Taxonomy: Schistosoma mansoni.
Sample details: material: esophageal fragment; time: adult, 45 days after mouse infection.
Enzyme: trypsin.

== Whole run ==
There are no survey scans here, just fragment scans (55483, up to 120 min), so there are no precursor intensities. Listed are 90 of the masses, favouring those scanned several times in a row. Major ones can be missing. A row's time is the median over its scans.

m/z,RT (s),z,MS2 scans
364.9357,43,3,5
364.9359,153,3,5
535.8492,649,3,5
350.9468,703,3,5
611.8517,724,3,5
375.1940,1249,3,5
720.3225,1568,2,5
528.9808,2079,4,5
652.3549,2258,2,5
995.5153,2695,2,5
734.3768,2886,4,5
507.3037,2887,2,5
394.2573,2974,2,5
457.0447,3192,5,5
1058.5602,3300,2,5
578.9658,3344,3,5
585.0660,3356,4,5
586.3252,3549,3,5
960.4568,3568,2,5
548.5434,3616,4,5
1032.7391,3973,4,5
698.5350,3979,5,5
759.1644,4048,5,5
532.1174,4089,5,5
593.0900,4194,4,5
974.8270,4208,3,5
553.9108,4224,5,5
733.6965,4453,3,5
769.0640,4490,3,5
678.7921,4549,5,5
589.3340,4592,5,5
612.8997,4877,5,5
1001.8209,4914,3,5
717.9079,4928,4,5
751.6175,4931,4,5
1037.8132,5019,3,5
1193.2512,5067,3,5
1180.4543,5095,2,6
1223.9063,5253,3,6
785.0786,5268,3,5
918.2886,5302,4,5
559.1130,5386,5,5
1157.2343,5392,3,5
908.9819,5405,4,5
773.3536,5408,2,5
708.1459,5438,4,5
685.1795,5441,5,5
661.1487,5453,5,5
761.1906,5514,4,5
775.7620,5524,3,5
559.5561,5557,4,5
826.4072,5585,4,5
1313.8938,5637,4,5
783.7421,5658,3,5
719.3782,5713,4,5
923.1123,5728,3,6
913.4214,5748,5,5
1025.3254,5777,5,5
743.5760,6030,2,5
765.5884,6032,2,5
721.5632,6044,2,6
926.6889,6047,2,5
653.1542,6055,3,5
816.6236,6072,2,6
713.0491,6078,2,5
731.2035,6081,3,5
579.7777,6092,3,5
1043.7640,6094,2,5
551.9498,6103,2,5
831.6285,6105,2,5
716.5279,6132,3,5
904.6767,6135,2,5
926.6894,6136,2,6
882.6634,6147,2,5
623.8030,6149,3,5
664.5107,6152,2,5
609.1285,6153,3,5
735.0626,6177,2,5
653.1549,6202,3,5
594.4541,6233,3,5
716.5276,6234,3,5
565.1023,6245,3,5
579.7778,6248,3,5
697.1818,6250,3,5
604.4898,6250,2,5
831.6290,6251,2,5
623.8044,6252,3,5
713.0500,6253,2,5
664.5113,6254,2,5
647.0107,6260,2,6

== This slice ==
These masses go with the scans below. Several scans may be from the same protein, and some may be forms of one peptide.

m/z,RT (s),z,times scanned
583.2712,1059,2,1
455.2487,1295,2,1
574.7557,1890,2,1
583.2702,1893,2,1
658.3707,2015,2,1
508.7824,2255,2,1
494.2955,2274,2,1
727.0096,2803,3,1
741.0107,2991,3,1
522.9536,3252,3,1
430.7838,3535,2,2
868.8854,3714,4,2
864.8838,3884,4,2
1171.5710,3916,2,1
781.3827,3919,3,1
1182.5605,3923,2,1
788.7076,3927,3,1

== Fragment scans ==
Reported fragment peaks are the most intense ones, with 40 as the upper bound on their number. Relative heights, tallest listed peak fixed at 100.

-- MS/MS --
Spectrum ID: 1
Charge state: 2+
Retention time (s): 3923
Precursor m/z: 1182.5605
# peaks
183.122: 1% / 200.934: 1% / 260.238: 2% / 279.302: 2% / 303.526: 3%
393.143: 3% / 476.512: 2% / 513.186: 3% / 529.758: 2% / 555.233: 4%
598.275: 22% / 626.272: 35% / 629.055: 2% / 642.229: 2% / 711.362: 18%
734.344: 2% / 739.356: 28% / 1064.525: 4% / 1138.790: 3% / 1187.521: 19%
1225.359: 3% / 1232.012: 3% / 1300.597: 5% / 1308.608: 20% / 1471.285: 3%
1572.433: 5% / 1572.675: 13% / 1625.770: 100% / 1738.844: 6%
Candidates, best first:
* IASC[Carbamidomethyl]GHIPVEIPFSVTNSDAVE and a sodium ion in place of a proton (+21.982 Da), position not fixed by the fragments (weak, 40%)
Protein: Peptidyl-prolyl cis-trans isomerase B (CYP, Q26551), if the peptide is right
Peak assignments:
598.275	a6
626.272	b6
711.362	b13^2
739.356	b7
1064.525	b10
1187.521	y11
1300.597	y12
1625.770	y15
1738.844	y16

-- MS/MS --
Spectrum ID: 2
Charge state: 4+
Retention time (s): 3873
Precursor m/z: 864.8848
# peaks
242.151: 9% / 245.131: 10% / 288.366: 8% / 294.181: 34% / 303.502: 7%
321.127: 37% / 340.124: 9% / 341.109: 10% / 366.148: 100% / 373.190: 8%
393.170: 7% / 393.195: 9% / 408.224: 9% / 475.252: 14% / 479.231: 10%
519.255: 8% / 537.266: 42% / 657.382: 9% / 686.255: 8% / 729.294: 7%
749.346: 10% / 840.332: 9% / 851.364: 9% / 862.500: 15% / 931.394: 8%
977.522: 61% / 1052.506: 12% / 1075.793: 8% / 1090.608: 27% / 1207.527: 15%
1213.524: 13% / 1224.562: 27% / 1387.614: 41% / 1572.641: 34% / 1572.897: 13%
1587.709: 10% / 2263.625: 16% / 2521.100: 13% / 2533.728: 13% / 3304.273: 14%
Candidates, best first:
* SFMIQGGDFTNHDGTGGFSIYGDRFPDENFK (strong, 90%)
Protein: Peptidyl-prolyl cis-trans isomerase B (CYP, Q26551)
Peak assignments:
242.151	int IQ
245.131	int MI
294.181	y2
366.148	b3
373.190	int MIQ
408.224	y3
479.231	b4
519.255	y4-H2O
537.266	y4
749.346	y6
1052.506	y8
1207.527	y10-NH3
1224.562	y10
1387.614	y11

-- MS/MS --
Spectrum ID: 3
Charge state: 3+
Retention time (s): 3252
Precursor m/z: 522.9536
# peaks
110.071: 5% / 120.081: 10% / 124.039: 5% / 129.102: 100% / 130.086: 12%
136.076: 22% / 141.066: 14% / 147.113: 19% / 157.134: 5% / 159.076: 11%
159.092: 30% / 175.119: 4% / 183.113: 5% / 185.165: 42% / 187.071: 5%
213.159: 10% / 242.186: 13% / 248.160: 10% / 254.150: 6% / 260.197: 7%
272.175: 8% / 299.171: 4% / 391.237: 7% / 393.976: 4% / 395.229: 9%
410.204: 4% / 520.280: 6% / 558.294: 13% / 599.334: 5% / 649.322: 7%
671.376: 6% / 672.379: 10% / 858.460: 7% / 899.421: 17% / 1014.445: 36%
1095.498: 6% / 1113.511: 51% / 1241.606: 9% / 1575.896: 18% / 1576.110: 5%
Candidates, best first:
* IVLKVDSYEEMLK (very strong, 99%)
Protein: peptidyl-tRNA hydrolase (G4VFP2)
Peak assignments:
129.102	y1-H2O
130.086	y1-NH3
136.076	immonium Y
147.113	y1
185.165	a2
213.159	b2
242.186	y2-H2O
260.197	y2
391.237	y3
520.280	y4
649.322	y5
899.421	y7
1014.445	y8
1095.498	y9-H2O
1113.511	y9
1241.606	y10

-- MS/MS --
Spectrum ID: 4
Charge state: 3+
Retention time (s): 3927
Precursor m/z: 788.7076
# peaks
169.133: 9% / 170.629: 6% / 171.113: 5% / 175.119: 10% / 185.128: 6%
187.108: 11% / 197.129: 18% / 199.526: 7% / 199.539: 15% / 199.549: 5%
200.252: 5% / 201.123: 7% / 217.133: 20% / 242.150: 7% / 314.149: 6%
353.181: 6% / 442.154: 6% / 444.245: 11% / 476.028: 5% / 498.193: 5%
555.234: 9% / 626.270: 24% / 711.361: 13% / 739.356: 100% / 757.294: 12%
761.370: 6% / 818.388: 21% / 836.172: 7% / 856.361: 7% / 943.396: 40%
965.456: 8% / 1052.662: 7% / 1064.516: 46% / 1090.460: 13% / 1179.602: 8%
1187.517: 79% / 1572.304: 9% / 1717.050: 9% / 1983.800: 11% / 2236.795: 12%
Candidates, best first:
* IASC[Carbamidomethyl]GHIPVEIPFSVTNSDAVE, carrying a sodium ion in place of a proton (+21.982 Da) at an undetermined site (weak, 40%)
Protein: Peptidyl-prolyl cis-trans isomerase B (CYP, Q26551), if the peptide is right
Peak assignments:
169.133	int PV-CO
171.113	int AV
185.128	b2
187.108	int SV
197.129	int PV
201.123	int VT
626.270	b6
711.361	b13^2
739.356	b7
757.294	y7
818.388	b8-H2O
856.361	y8
943.396	y9
1064.516	b10
1090.460	y10
1187.517	y11

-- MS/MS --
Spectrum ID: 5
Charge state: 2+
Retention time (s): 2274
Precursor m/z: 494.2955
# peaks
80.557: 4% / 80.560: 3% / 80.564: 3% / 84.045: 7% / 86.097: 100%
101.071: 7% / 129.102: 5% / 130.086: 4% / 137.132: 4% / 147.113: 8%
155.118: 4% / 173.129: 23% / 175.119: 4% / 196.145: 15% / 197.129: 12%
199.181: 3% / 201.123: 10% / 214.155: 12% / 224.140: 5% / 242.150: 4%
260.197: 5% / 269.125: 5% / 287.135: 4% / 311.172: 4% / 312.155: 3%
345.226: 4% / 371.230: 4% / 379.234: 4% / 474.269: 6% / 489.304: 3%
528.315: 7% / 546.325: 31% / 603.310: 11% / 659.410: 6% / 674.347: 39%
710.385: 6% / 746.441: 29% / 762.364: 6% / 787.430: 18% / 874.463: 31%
Candidates, best first:
* QLSIGTQLK (very strong, 99%)
Protein: Peptidyl-prolyl cis-trans isomerase B (CYP, Q26551)
Peak assignments:
84.045	immonium Q-NH3
86.097	immonium L/I
101.071	a1
129.102	y1-H2O
130.086	y1-NH3
147.113	y1
173.129	int LS-CO
201.123	int LS
214.155	a2
224.140	b2-H2O
242.150	b2
260.197	y2
269.125	int GTQ-H2O
287.135	int GTQ
311.172	b3-H2O
312.155	b3-NH3
371.230	y3-NH3
489.304	y4
528.315	y5-H2O
546.325	y5
659.410	y6
710.385	b7-H2O
746.441	y7

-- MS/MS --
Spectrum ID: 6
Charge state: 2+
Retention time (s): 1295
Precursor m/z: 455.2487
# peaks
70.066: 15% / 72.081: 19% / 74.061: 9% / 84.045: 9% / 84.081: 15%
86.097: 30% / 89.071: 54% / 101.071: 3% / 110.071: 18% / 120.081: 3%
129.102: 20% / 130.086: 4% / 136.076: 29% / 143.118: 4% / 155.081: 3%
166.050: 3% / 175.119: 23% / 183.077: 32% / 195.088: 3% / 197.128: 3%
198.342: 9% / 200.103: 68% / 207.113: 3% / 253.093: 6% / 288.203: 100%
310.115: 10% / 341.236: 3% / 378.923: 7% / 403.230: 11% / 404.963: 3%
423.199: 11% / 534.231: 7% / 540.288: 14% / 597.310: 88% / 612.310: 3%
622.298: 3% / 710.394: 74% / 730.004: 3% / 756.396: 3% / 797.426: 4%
Candidates, best first:
* AQLGHDLR (very strong, 99%)
Protein: Sugar nucleotide epimerase related (A0A3Q0KQB7)
Peak assignments:
84.045	immonium Q-NH3
86.097	immonium L/I
101.071	immonium Q
110.071	immonium H
175.119	y1
183.077	b2-NH3
195.088	int GH
200.103	b2
253.093	int HD
288.203	y2
310.115	int GHD
403.230	y3
423.199	int LGHD
540.288	y4
597.310	y5
622.298	b6
710.394	y6

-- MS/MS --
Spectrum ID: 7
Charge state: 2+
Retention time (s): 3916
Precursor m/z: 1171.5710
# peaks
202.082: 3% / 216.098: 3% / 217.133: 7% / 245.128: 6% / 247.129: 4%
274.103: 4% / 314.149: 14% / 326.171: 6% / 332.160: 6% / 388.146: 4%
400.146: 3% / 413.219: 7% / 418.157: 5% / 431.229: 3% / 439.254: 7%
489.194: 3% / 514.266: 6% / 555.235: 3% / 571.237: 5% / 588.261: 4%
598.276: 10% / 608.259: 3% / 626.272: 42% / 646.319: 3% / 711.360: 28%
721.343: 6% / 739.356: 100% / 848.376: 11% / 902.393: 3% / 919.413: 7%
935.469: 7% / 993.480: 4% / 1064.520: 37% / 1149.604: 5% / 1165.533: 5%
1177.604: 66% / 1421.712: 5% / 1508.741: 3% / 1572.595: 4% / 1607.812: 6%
Candidates, best first:
* IASC[Carbamidomethyl]GHIPVEIPFSVTNSDAVE (strong, 90%)
Protein: Peptidyl-prolyl cis-trans isomerase B (CYP, Q26551)
Peak assignments:
202.082	int NS
216.098	int TN
217.133	int PF-CO
245.128	int PF
247.129	y2
274.103	int SDA
314.149	int PFS-H2O
326.171	int PVE
332.160	int PFS
388.146	int NSDA
418.157	int TNSD
431.229	int PFSV
439.254	int IPVE
598.276	a6
608.259	b6-H2O
626.272	b6
646.319	int PFSVTN
711.360	b13^2
721.343	b7-H2O
739.356	b7
935.469	b9
1064.520	b10
1149.604	a11
1165.533	y11
1177.604	b11
1421.712	b13
1508.741	b14
1607.812	b15

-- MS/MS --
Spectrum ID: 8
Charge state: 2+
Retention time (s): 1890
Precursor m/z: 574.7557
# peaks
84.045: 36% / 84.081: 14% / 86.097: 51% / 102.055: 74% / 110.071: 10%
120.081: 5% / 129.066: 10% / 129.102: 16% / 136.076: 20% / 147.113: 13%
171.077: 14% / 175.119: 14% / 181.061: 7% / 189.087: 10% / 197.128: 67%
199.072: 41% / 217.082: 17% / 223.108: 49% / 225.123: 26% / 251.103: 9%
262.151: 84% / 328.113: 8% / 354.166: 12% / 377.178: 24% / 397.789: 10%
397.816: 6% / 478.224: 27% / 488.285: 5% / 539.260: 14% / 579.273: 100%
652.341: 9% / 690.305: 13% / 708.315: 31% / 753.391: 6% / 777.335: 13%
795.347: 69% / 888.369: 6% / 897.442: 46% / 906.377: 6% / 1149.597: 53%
Candidates, best first:
* [Gln->pyro-Glu]-QIESETTDSR (very strong, 99%)
Protein: Peptidyl-prolyl cis-trans isomerase B (CYP, Q26551)
Peak assignments:
84.045	a1
86.097	immonium L/I
102.055	immonium E
175.119	y1
189.087	int ES-CO
197.128	a2
199.072	int ES-H2O
217.082	int ES
225.123	b2
262.151	y2
354.166	b3
377.178	y3
478.224	y4
579.273	y5
690.305	y6-H2O
708.315	y6
777.335	y7-H2O
795.347	y7
906.377	y8-H2O
Another precursor seems to contribute: SYGSTLYSNR (2+), giving b2 251.103, y4 539.260, y5 652.341, y6 753.391, y8 897.442

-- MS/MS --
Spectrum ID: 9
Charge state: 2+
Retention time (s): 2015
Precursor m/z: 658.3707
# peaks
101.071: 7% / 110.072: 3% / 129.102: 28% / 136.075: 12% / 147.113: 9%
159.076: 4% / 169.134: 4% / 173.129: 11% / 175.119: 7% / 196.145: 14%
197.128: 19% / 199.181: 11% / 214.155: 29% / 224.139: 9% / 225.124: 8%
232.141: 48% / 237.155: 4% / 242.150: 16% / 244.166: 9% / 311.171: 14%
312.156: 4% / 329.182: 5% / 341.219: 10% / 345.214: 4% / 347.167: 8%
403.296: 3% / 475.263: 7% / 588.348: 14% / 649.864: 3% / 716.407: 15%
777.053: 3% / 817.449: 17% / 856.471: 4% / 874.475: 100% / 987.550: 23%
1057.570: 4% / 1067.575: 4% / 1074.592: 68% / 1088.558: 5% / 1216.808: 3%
Compared with scan 5, this peptide measures about 328.15 Da heavier. Recurring here: that scan's b2. Shifted by that mass: that scan's y1 to 475.263 (y4 here), y2 to 588.348 (y5 here), y4 to 817.449 (y7 here), y5 to 874.475 (y8 here), y6 to 987.550 (y9 here).
Candidates, best first:
* QLSIGTQLKDGR (very strong, 99%)
Protein: Peptidyl-prolyl cis-trans isomerase B (CYP, Q26551)
Peak assignments:
101.071	a1
159.076	int GT
175.119	y1
214.155	a2
224.139	b2-H2O
225.124	b2-NH3
232.141	y2
242.150	b2
311.171	b3-H2O
312.156	b3-NH3
329.182	b3
347.167	y3
475.263	y4
588.348	y5
716.407	y6
817.449	y7
856.471	y8-H2O
874.475	y8
987.550	y9
1057.570	y10-NH3
1067.575	b10-NH3
1074.592	y10

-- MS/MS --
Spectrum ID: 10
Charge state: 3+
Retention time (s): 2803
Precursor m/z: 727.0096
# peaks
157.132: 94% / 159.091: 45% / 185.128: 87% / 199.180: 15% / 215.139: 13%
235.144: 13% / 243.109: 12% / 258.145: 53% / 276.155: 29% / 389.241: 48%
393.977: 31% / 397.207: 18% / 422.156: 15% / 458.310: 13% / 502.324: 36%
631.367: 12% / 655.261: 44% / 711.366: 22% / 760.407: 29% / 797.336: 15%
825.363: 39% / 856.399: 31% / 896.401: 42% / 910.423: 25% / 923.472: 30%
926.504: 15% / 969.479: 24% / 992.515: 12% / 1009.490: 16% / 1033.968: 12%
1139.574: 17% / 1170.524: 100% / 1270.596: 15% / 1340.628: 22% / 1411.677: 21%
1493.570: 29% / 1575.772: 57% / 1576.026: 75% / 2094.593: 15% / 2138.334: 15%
Candidates, best first:
* IAAQC[Carbamidomethyl]SHAAVSC[Carbamidomethyl]YEEIIEK (very strong, 99%)
Protein: peptidyl-tRNA hydrolase (G4VFP2)
Peak assignments:
157.132	a2
185.128	b2
258.145	y2-H2O
276.155	y2
389.241	y3
422.156	int YEE
502.324	y4
631.367	y5
760.407	y6
910.423	b9
923.472	y7
1009.490	b10
1170.524	y9
1340.628	y11
1411.677	y12

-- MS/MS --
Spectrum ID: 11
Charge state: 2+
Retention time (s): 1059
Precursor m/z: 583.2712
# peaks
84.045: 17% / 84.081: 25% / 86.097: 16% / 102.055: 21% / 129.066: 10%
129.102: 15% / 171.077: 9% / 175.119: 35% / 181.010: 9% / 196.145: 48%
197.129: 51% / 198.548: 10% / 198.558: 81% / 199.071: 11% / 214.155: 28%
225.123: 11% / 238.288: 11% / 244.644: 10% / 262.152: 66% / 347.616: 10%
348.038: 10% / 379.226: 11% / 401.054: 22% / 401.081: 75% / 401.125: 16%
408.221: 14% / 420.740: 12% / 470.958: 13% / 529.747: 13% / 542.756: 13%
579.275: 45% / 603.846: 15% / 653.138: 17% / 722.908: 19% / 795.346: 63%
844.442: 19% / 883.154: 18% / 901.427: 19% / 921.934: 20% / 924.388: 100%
Relative to scan 8, the neutral mass is about 17.03 Da heavier. The peaks in common include that scan's y1, y2, y5 and y7.
Candidates, best first:
* QIESETTDSR (very strong, 99%)
Protein: Peptidyl-prolyl cis-trans isomerase B (CYP, Q26551)
Peak assignments:
84.045	immonium E-H2O
86.097	immonium L/I
102.055	immonium E
175.119	y1
214.155	a2
225.123	b2-NH3
262.152	y2
579.275	y5
795.346	y7
924.388	y8

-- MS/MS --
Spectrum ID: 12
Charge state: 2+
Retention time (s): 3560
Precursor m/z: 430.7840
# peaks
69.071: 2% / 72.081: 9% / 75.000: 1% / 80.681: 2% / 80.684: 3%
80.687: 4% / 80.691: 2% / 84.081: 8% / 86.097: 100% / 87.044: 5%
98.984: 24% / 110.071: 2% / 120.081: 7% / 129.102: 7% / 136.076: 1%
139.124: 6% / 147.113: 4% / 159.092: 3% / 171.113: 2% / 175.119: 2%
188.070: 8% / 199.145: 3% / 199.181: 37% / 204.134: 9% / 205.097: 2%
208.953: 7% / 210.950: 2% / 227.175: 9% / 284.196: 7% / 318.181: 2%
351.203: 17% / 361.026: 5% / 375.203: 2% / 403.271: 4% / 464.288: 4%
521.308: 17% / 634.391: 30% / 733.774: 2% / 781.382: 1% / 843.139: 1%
Candidates, best first:
* IIIGLFGK (very strong, 99%)
Protein: Peptidyl-prolyl cis-trans isomerase B (CYP, Q26551)
Peak assignments:
84.081	immonium K-NH3
86.097	immonium L/I
120.081	immonium F
129.102	y1-H2O
147.113	y1
171.113	int IG
199.181	a2
204.134	y2
205.097	int FG
227.175	b2
284.196	int IIG
318.181	int GLF
351.203	y3
375.203	int GLFG
464.288	y4
521.308	y5
634.391	y6

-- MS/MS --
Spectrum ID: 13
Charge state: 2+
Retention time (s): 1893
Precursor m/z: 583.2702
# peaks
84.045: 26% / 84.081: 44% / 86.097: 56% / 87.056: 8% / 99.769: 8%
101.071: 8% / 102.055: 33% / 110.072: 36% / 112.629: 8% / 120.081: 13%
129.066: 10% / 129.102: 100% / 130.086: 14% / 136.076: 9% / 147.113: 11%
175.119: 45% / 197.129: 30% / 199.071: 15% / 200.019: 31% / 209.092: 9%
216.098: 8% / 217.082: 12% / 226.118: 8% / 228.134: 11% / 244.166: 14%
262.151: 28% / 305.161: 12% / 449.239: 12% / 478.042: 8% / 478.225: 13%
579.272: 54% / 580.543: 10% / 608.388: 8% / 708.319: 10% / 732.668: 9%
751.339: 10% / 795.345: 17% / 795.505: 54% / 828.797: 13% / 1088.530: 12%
Same precursor as scan 11, but 14 min later. Shared peaks include scan 11's y1, y2, y5 and y7.
Candidates, best first:
* QIESETTDSR (very strong, 99%)
Protein: Peptidyl-prolyl cis-trans isomerase B (CYP, Q26551)
Peak assignments:
84.045	immonium E-H2O
86.097	immonium L/I
101.071	a1
102.055	immonium E
175.119	y1
262.151	y2
478.225	y4
579.272	y5
708.319	y6
795.345	y7

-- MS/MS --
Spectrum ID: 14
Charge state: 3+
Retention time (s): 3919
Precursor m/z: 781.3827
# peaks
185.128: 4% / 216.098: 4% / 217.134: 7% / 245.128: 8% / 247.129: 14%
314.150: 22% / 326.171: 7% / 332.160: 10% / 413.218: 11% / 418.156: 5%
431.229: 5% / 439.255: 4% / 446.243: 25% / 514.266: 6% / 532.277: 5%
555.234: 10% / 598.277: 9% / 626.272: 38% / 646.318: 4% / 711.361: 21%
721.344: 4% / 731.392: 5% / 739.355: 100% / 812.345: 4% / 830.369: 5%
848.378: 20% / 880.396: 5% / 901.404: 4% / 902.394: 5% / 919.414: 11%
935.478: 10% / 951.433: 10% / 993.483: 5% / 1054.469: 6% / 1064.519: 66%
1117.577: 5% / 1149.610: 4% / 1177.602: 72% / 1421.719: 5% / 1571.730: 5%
Same neutral mass as scan 7, in a different charge state and at about the same time. Shared peaks include scan 7's b6, b7, b9, b10, b11, b13, b13^2 and y2.
Candidates, best first:
* IASC[Carbamidomethyl]GHIPVEIPFSVTNSDAVE (strong, 90%)
Protein: Peptidyl-prolyl cis-trans isomerase B (CYP, Q26551)
Peak assignments:
185.128	b2
216.098	int TN
217.134	int PF-CO
245.128	int PF
247.129	y2
314.150	int PFS-H2O
326.171	int PVE
332.160	int PFS
418.156	int TNSD
431.229	int PFSV
439.255	int IPVE
532.277	int PFSVT
598.277	a6
626.272	b6
646.318	int PFSVTN
711.361	b13^2
721.344	b7-H2O
739.355	b7
935.478	b9
1064.519	b10
1149.610	a11
1177.602	b11
1421.719	b13

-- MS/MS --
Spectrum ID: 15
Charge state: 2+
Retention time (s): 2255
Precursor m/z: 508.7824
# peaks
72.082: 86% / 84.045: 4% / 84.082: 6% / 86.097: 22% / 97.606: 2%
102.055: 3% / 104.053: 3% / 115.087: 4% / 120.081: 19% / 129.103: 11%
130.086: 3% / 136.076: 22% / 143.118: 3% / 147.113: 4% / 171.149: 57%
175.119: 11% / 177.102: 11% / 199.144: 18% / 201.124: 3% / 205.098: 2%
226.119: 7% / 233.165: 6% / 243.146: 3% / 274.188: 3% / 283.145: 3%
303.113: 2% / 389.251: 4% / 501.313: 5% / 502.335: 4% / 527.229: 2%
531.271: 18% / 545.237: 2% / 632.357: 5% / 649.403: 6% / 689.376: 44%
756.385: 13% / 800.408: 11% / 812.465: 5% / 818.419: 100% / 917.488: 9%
Candidates, best first:
* VVEGMNIVR (very strong, 99%)
Protein: Peptidyl-prolyl cis-trans isomerase B (CYP, Q26551)
Peak assignments:
72.082	immonium V
84.045	immonium E-H2O
86.097	immonium L/I
102.055	immonium E
104.053	immonium M
171.149	a2
175.119	y1
199.144	b2
274.188	y2
303.113	int GMN
501.313	y4
632.357	y5
689.376	y6
800.408	y7-H2O
818.419	y7
917.488	y8

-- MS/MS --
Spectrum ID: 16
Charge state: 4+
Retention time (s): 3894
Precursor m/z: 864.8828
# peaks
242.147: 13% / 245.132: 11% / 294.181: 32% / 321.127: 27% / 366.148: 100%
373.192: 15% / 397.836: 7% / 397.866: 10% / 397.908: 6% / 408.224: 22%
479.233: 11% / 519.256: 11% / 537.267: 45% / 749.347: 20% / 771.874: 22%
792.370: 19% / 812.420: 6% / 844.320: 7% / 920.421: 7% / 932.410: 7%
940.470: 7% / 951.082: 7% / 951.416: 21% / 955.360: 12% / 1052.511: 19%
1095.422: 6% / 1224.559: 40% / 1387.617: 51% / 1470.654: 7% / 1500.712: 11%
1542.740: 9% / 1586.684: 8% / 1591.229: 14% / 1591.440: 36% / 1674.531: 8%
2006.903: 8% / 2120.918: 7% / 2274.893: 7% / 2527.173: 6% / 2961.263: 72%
The same precursor as scan 2 and at about the same time. The peaks in common include that scan's b4, y2, y3, y4, y6, y8, y10 and y11.
Candidates, best first:
* SFMIQGGDFTNHDGTGGFSIYGDRFPDENFK (strong, 90%)
Protein: Peptidyl-prolyl cis-trans isomerase B (CYP, Q26551)
Peak assignments:
245.132	int MI
294.181	y2
366.148	b3
373.192	int MIQ
408.224	y3
479.233	b4
519.256	y4-H2O
537.267	y4
749.347	y6
1052.511	y8
1224.559	y10
1387.617	y11
1500.712	y12
2961.263	y27-NH3
Another precursor seems to contribute: LIANEGVDQIPPWELQSLC[Carbamidomethyl]QER (3+), giving y6 792.370, b8 812.420, y7 920.421, b9 940.470, y12 1542.740

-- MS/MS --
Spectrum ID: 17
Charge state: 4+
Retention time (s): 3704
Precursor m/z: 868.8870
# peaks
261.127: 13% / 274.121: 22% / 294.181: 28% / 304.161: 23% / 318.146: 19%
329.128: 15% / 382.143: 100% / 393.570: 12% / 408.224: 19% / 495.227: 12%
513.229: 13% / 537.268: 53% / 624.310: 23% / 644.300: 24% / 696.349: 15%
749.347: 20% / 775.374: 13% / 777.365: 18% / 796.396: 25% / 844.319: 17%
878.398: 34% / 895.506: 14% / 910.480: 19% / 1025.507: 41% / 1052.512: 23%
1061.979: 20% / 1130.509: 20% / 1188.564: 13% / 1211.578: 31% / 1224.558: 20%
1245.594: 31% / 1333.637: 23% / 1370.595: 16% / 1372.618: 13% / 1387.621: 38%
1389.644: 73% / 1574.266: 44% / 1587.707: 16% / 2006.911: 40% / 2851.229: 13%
Relative to scan 2, this peptide measures about 16.01 Da heavier. The peaks in common include scan 2's y2, y3, y4, y6, y8, y10 and y11. Moved by the same mass: scan 2's b4 to 495.227.
Candidates, best first:
* SFM[Oxidation]IQGGDFTNHDGTGGFSIYGDRFPDENFK (strong, 90%)
Protein: Peptidyl-prolyl cis-trans isomerase B (CYP, Q26551)
Peak assignments:
294.181	y2
318.146	b3-CH4SO
382.143	b3
408.224	y3
495.227	b4
537.268	y4
749.347	y6
878.398	y7-H2O
1052.512	y8
1224.558	y10
1370.595	y11-NH3
1387.621	y11
2006.911	y18

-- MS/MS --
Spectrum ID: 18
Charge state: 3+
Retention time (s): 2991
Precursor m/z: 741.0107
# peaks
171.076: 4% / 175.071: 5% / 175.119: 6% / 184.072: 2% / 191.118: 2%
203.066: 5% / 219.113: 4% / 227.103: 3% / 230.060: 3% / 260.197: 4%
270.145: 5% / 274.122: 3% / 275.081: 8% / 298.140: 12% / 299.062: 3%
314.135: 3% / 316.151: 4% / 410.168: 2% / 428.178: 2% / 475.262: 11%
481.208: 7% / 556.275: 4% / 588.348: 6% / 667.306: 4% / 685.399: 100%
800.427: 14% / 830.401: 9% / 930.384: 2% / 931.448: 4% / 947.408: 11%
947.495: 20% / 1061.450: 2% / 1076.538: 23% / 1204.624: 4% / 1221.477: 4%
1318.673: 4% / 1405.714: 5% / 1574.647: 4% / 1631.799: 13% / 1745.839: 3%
Candidates, best first:
* DSIC[Carbamidomethyl]NPESNKEFDPLSNVR (very strong, 99%)
Protein: Sugar nucleotide epimerase related (A0A3Q0KQB7)
Peak assignments:
175.071	a2
175.119	y1
203.066	b2
227.103	int PE
274.122	int IC[Carbamidomethyl]
275.081	int C[Carbamidomethyl]N
298.140	b3-H2O
314.135	int PES
316.151	b3
428.178	int NPES
475.262	y4
556.275	int PESNK
588.348	y5
685.399	y6
800.427	y7
947.495	y8
1076.538	y9
1204.624	y10
1318.673	y11
1405.714	y12
1631.799	y14
1745.839	y15

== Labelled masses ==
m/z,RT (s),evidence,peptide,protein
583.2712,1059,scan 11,QIESETTDSR,CYP
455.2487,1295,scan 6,AQLGHDLR,Sugar nucleotide epimerase related (A0A3Q0KQB7)
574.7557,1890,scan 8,[Gln->pyro-Glu]-QIESETTDSR,CYP
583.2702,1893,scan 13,QIESETTDSR,CYP
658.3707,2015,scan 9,QLSIGTQLKDGR,CYP
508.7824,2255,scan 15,VVEGMNIVR,CYP
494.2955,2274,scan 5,QLSIGTQLK,CYP
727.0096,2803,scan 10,IAAQC[Carbamidomethyl]SHAAVSC[Carbamidomethyl]YEEIIEK,peptidyl-tRNA hydrolase (G4VFP2)
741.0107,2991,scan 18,DSIC[Carbamidomethyl]NPESNKEFDPLSNVR,Sugar nucleotide epimerase related (A0A3Q0KQB7)
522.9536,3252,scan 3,IVLKVDSYEEMLK,peptidyl-tRNA hydrolase (G4VFP2)
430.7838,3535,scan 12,IIIGLFGK,CYP
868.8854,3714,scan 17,SFM[Oxidation]IQGGDFTNHDGTGGFSIYGDRFPDENFK,CYP
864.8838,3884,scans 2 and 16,SFMIQGGDFTNHDGTGGFSIYGDRFPDENFK,CYP
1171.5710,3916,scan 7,IASC[Carbamidomethyl]GHIPVEIPFSVTNSDAVE,CYP
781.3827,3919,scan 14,IASC[Carbamidomethyl]GHIPVEIPFSVTNSDAVE,CYP
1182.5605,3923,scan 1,"IASC[Carbamidomethyl]GHIPVEIPFSVTNSDAVE, carrying a sodium ion in place of a proton (+21.982 Da) at an undetermined site (only a guess)","CYP, if the peptide is right"
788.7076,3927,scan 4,"IASC[Carbamidomethyl]GHIPVEIPFSVTNSDAVE plus a sodium ion in place of a proton (+21.982 Da), site not determined (only a guess)","CYP, if the peptide is right"

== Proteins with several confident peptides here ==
- Scans 2, 5, 7, 8, 9, 11, 12, 13, 14, 15, 16 and 17: 7 peptides of Peptidyl-prolyl cis-trans isomerase B (CYP, Q26551). These scans cover residues 48-55, 66-77, 92-122, 165-183 and 192-213 of its 213 residues. Scans 1 and 4 may belong here too.
- Scans 3 and 10: 2 peptides of peptidyl-tRNA hydrolase (G4VFP2). These scans cover residues 63-81 and 97-109 of its 161 residues.
- Scans 6 and 18: 2 peptides of Sugar nucleotide epimerase related (A0A3Q0KQB7). These scans cover residues 11-18 and 163-181 of its 512 residues.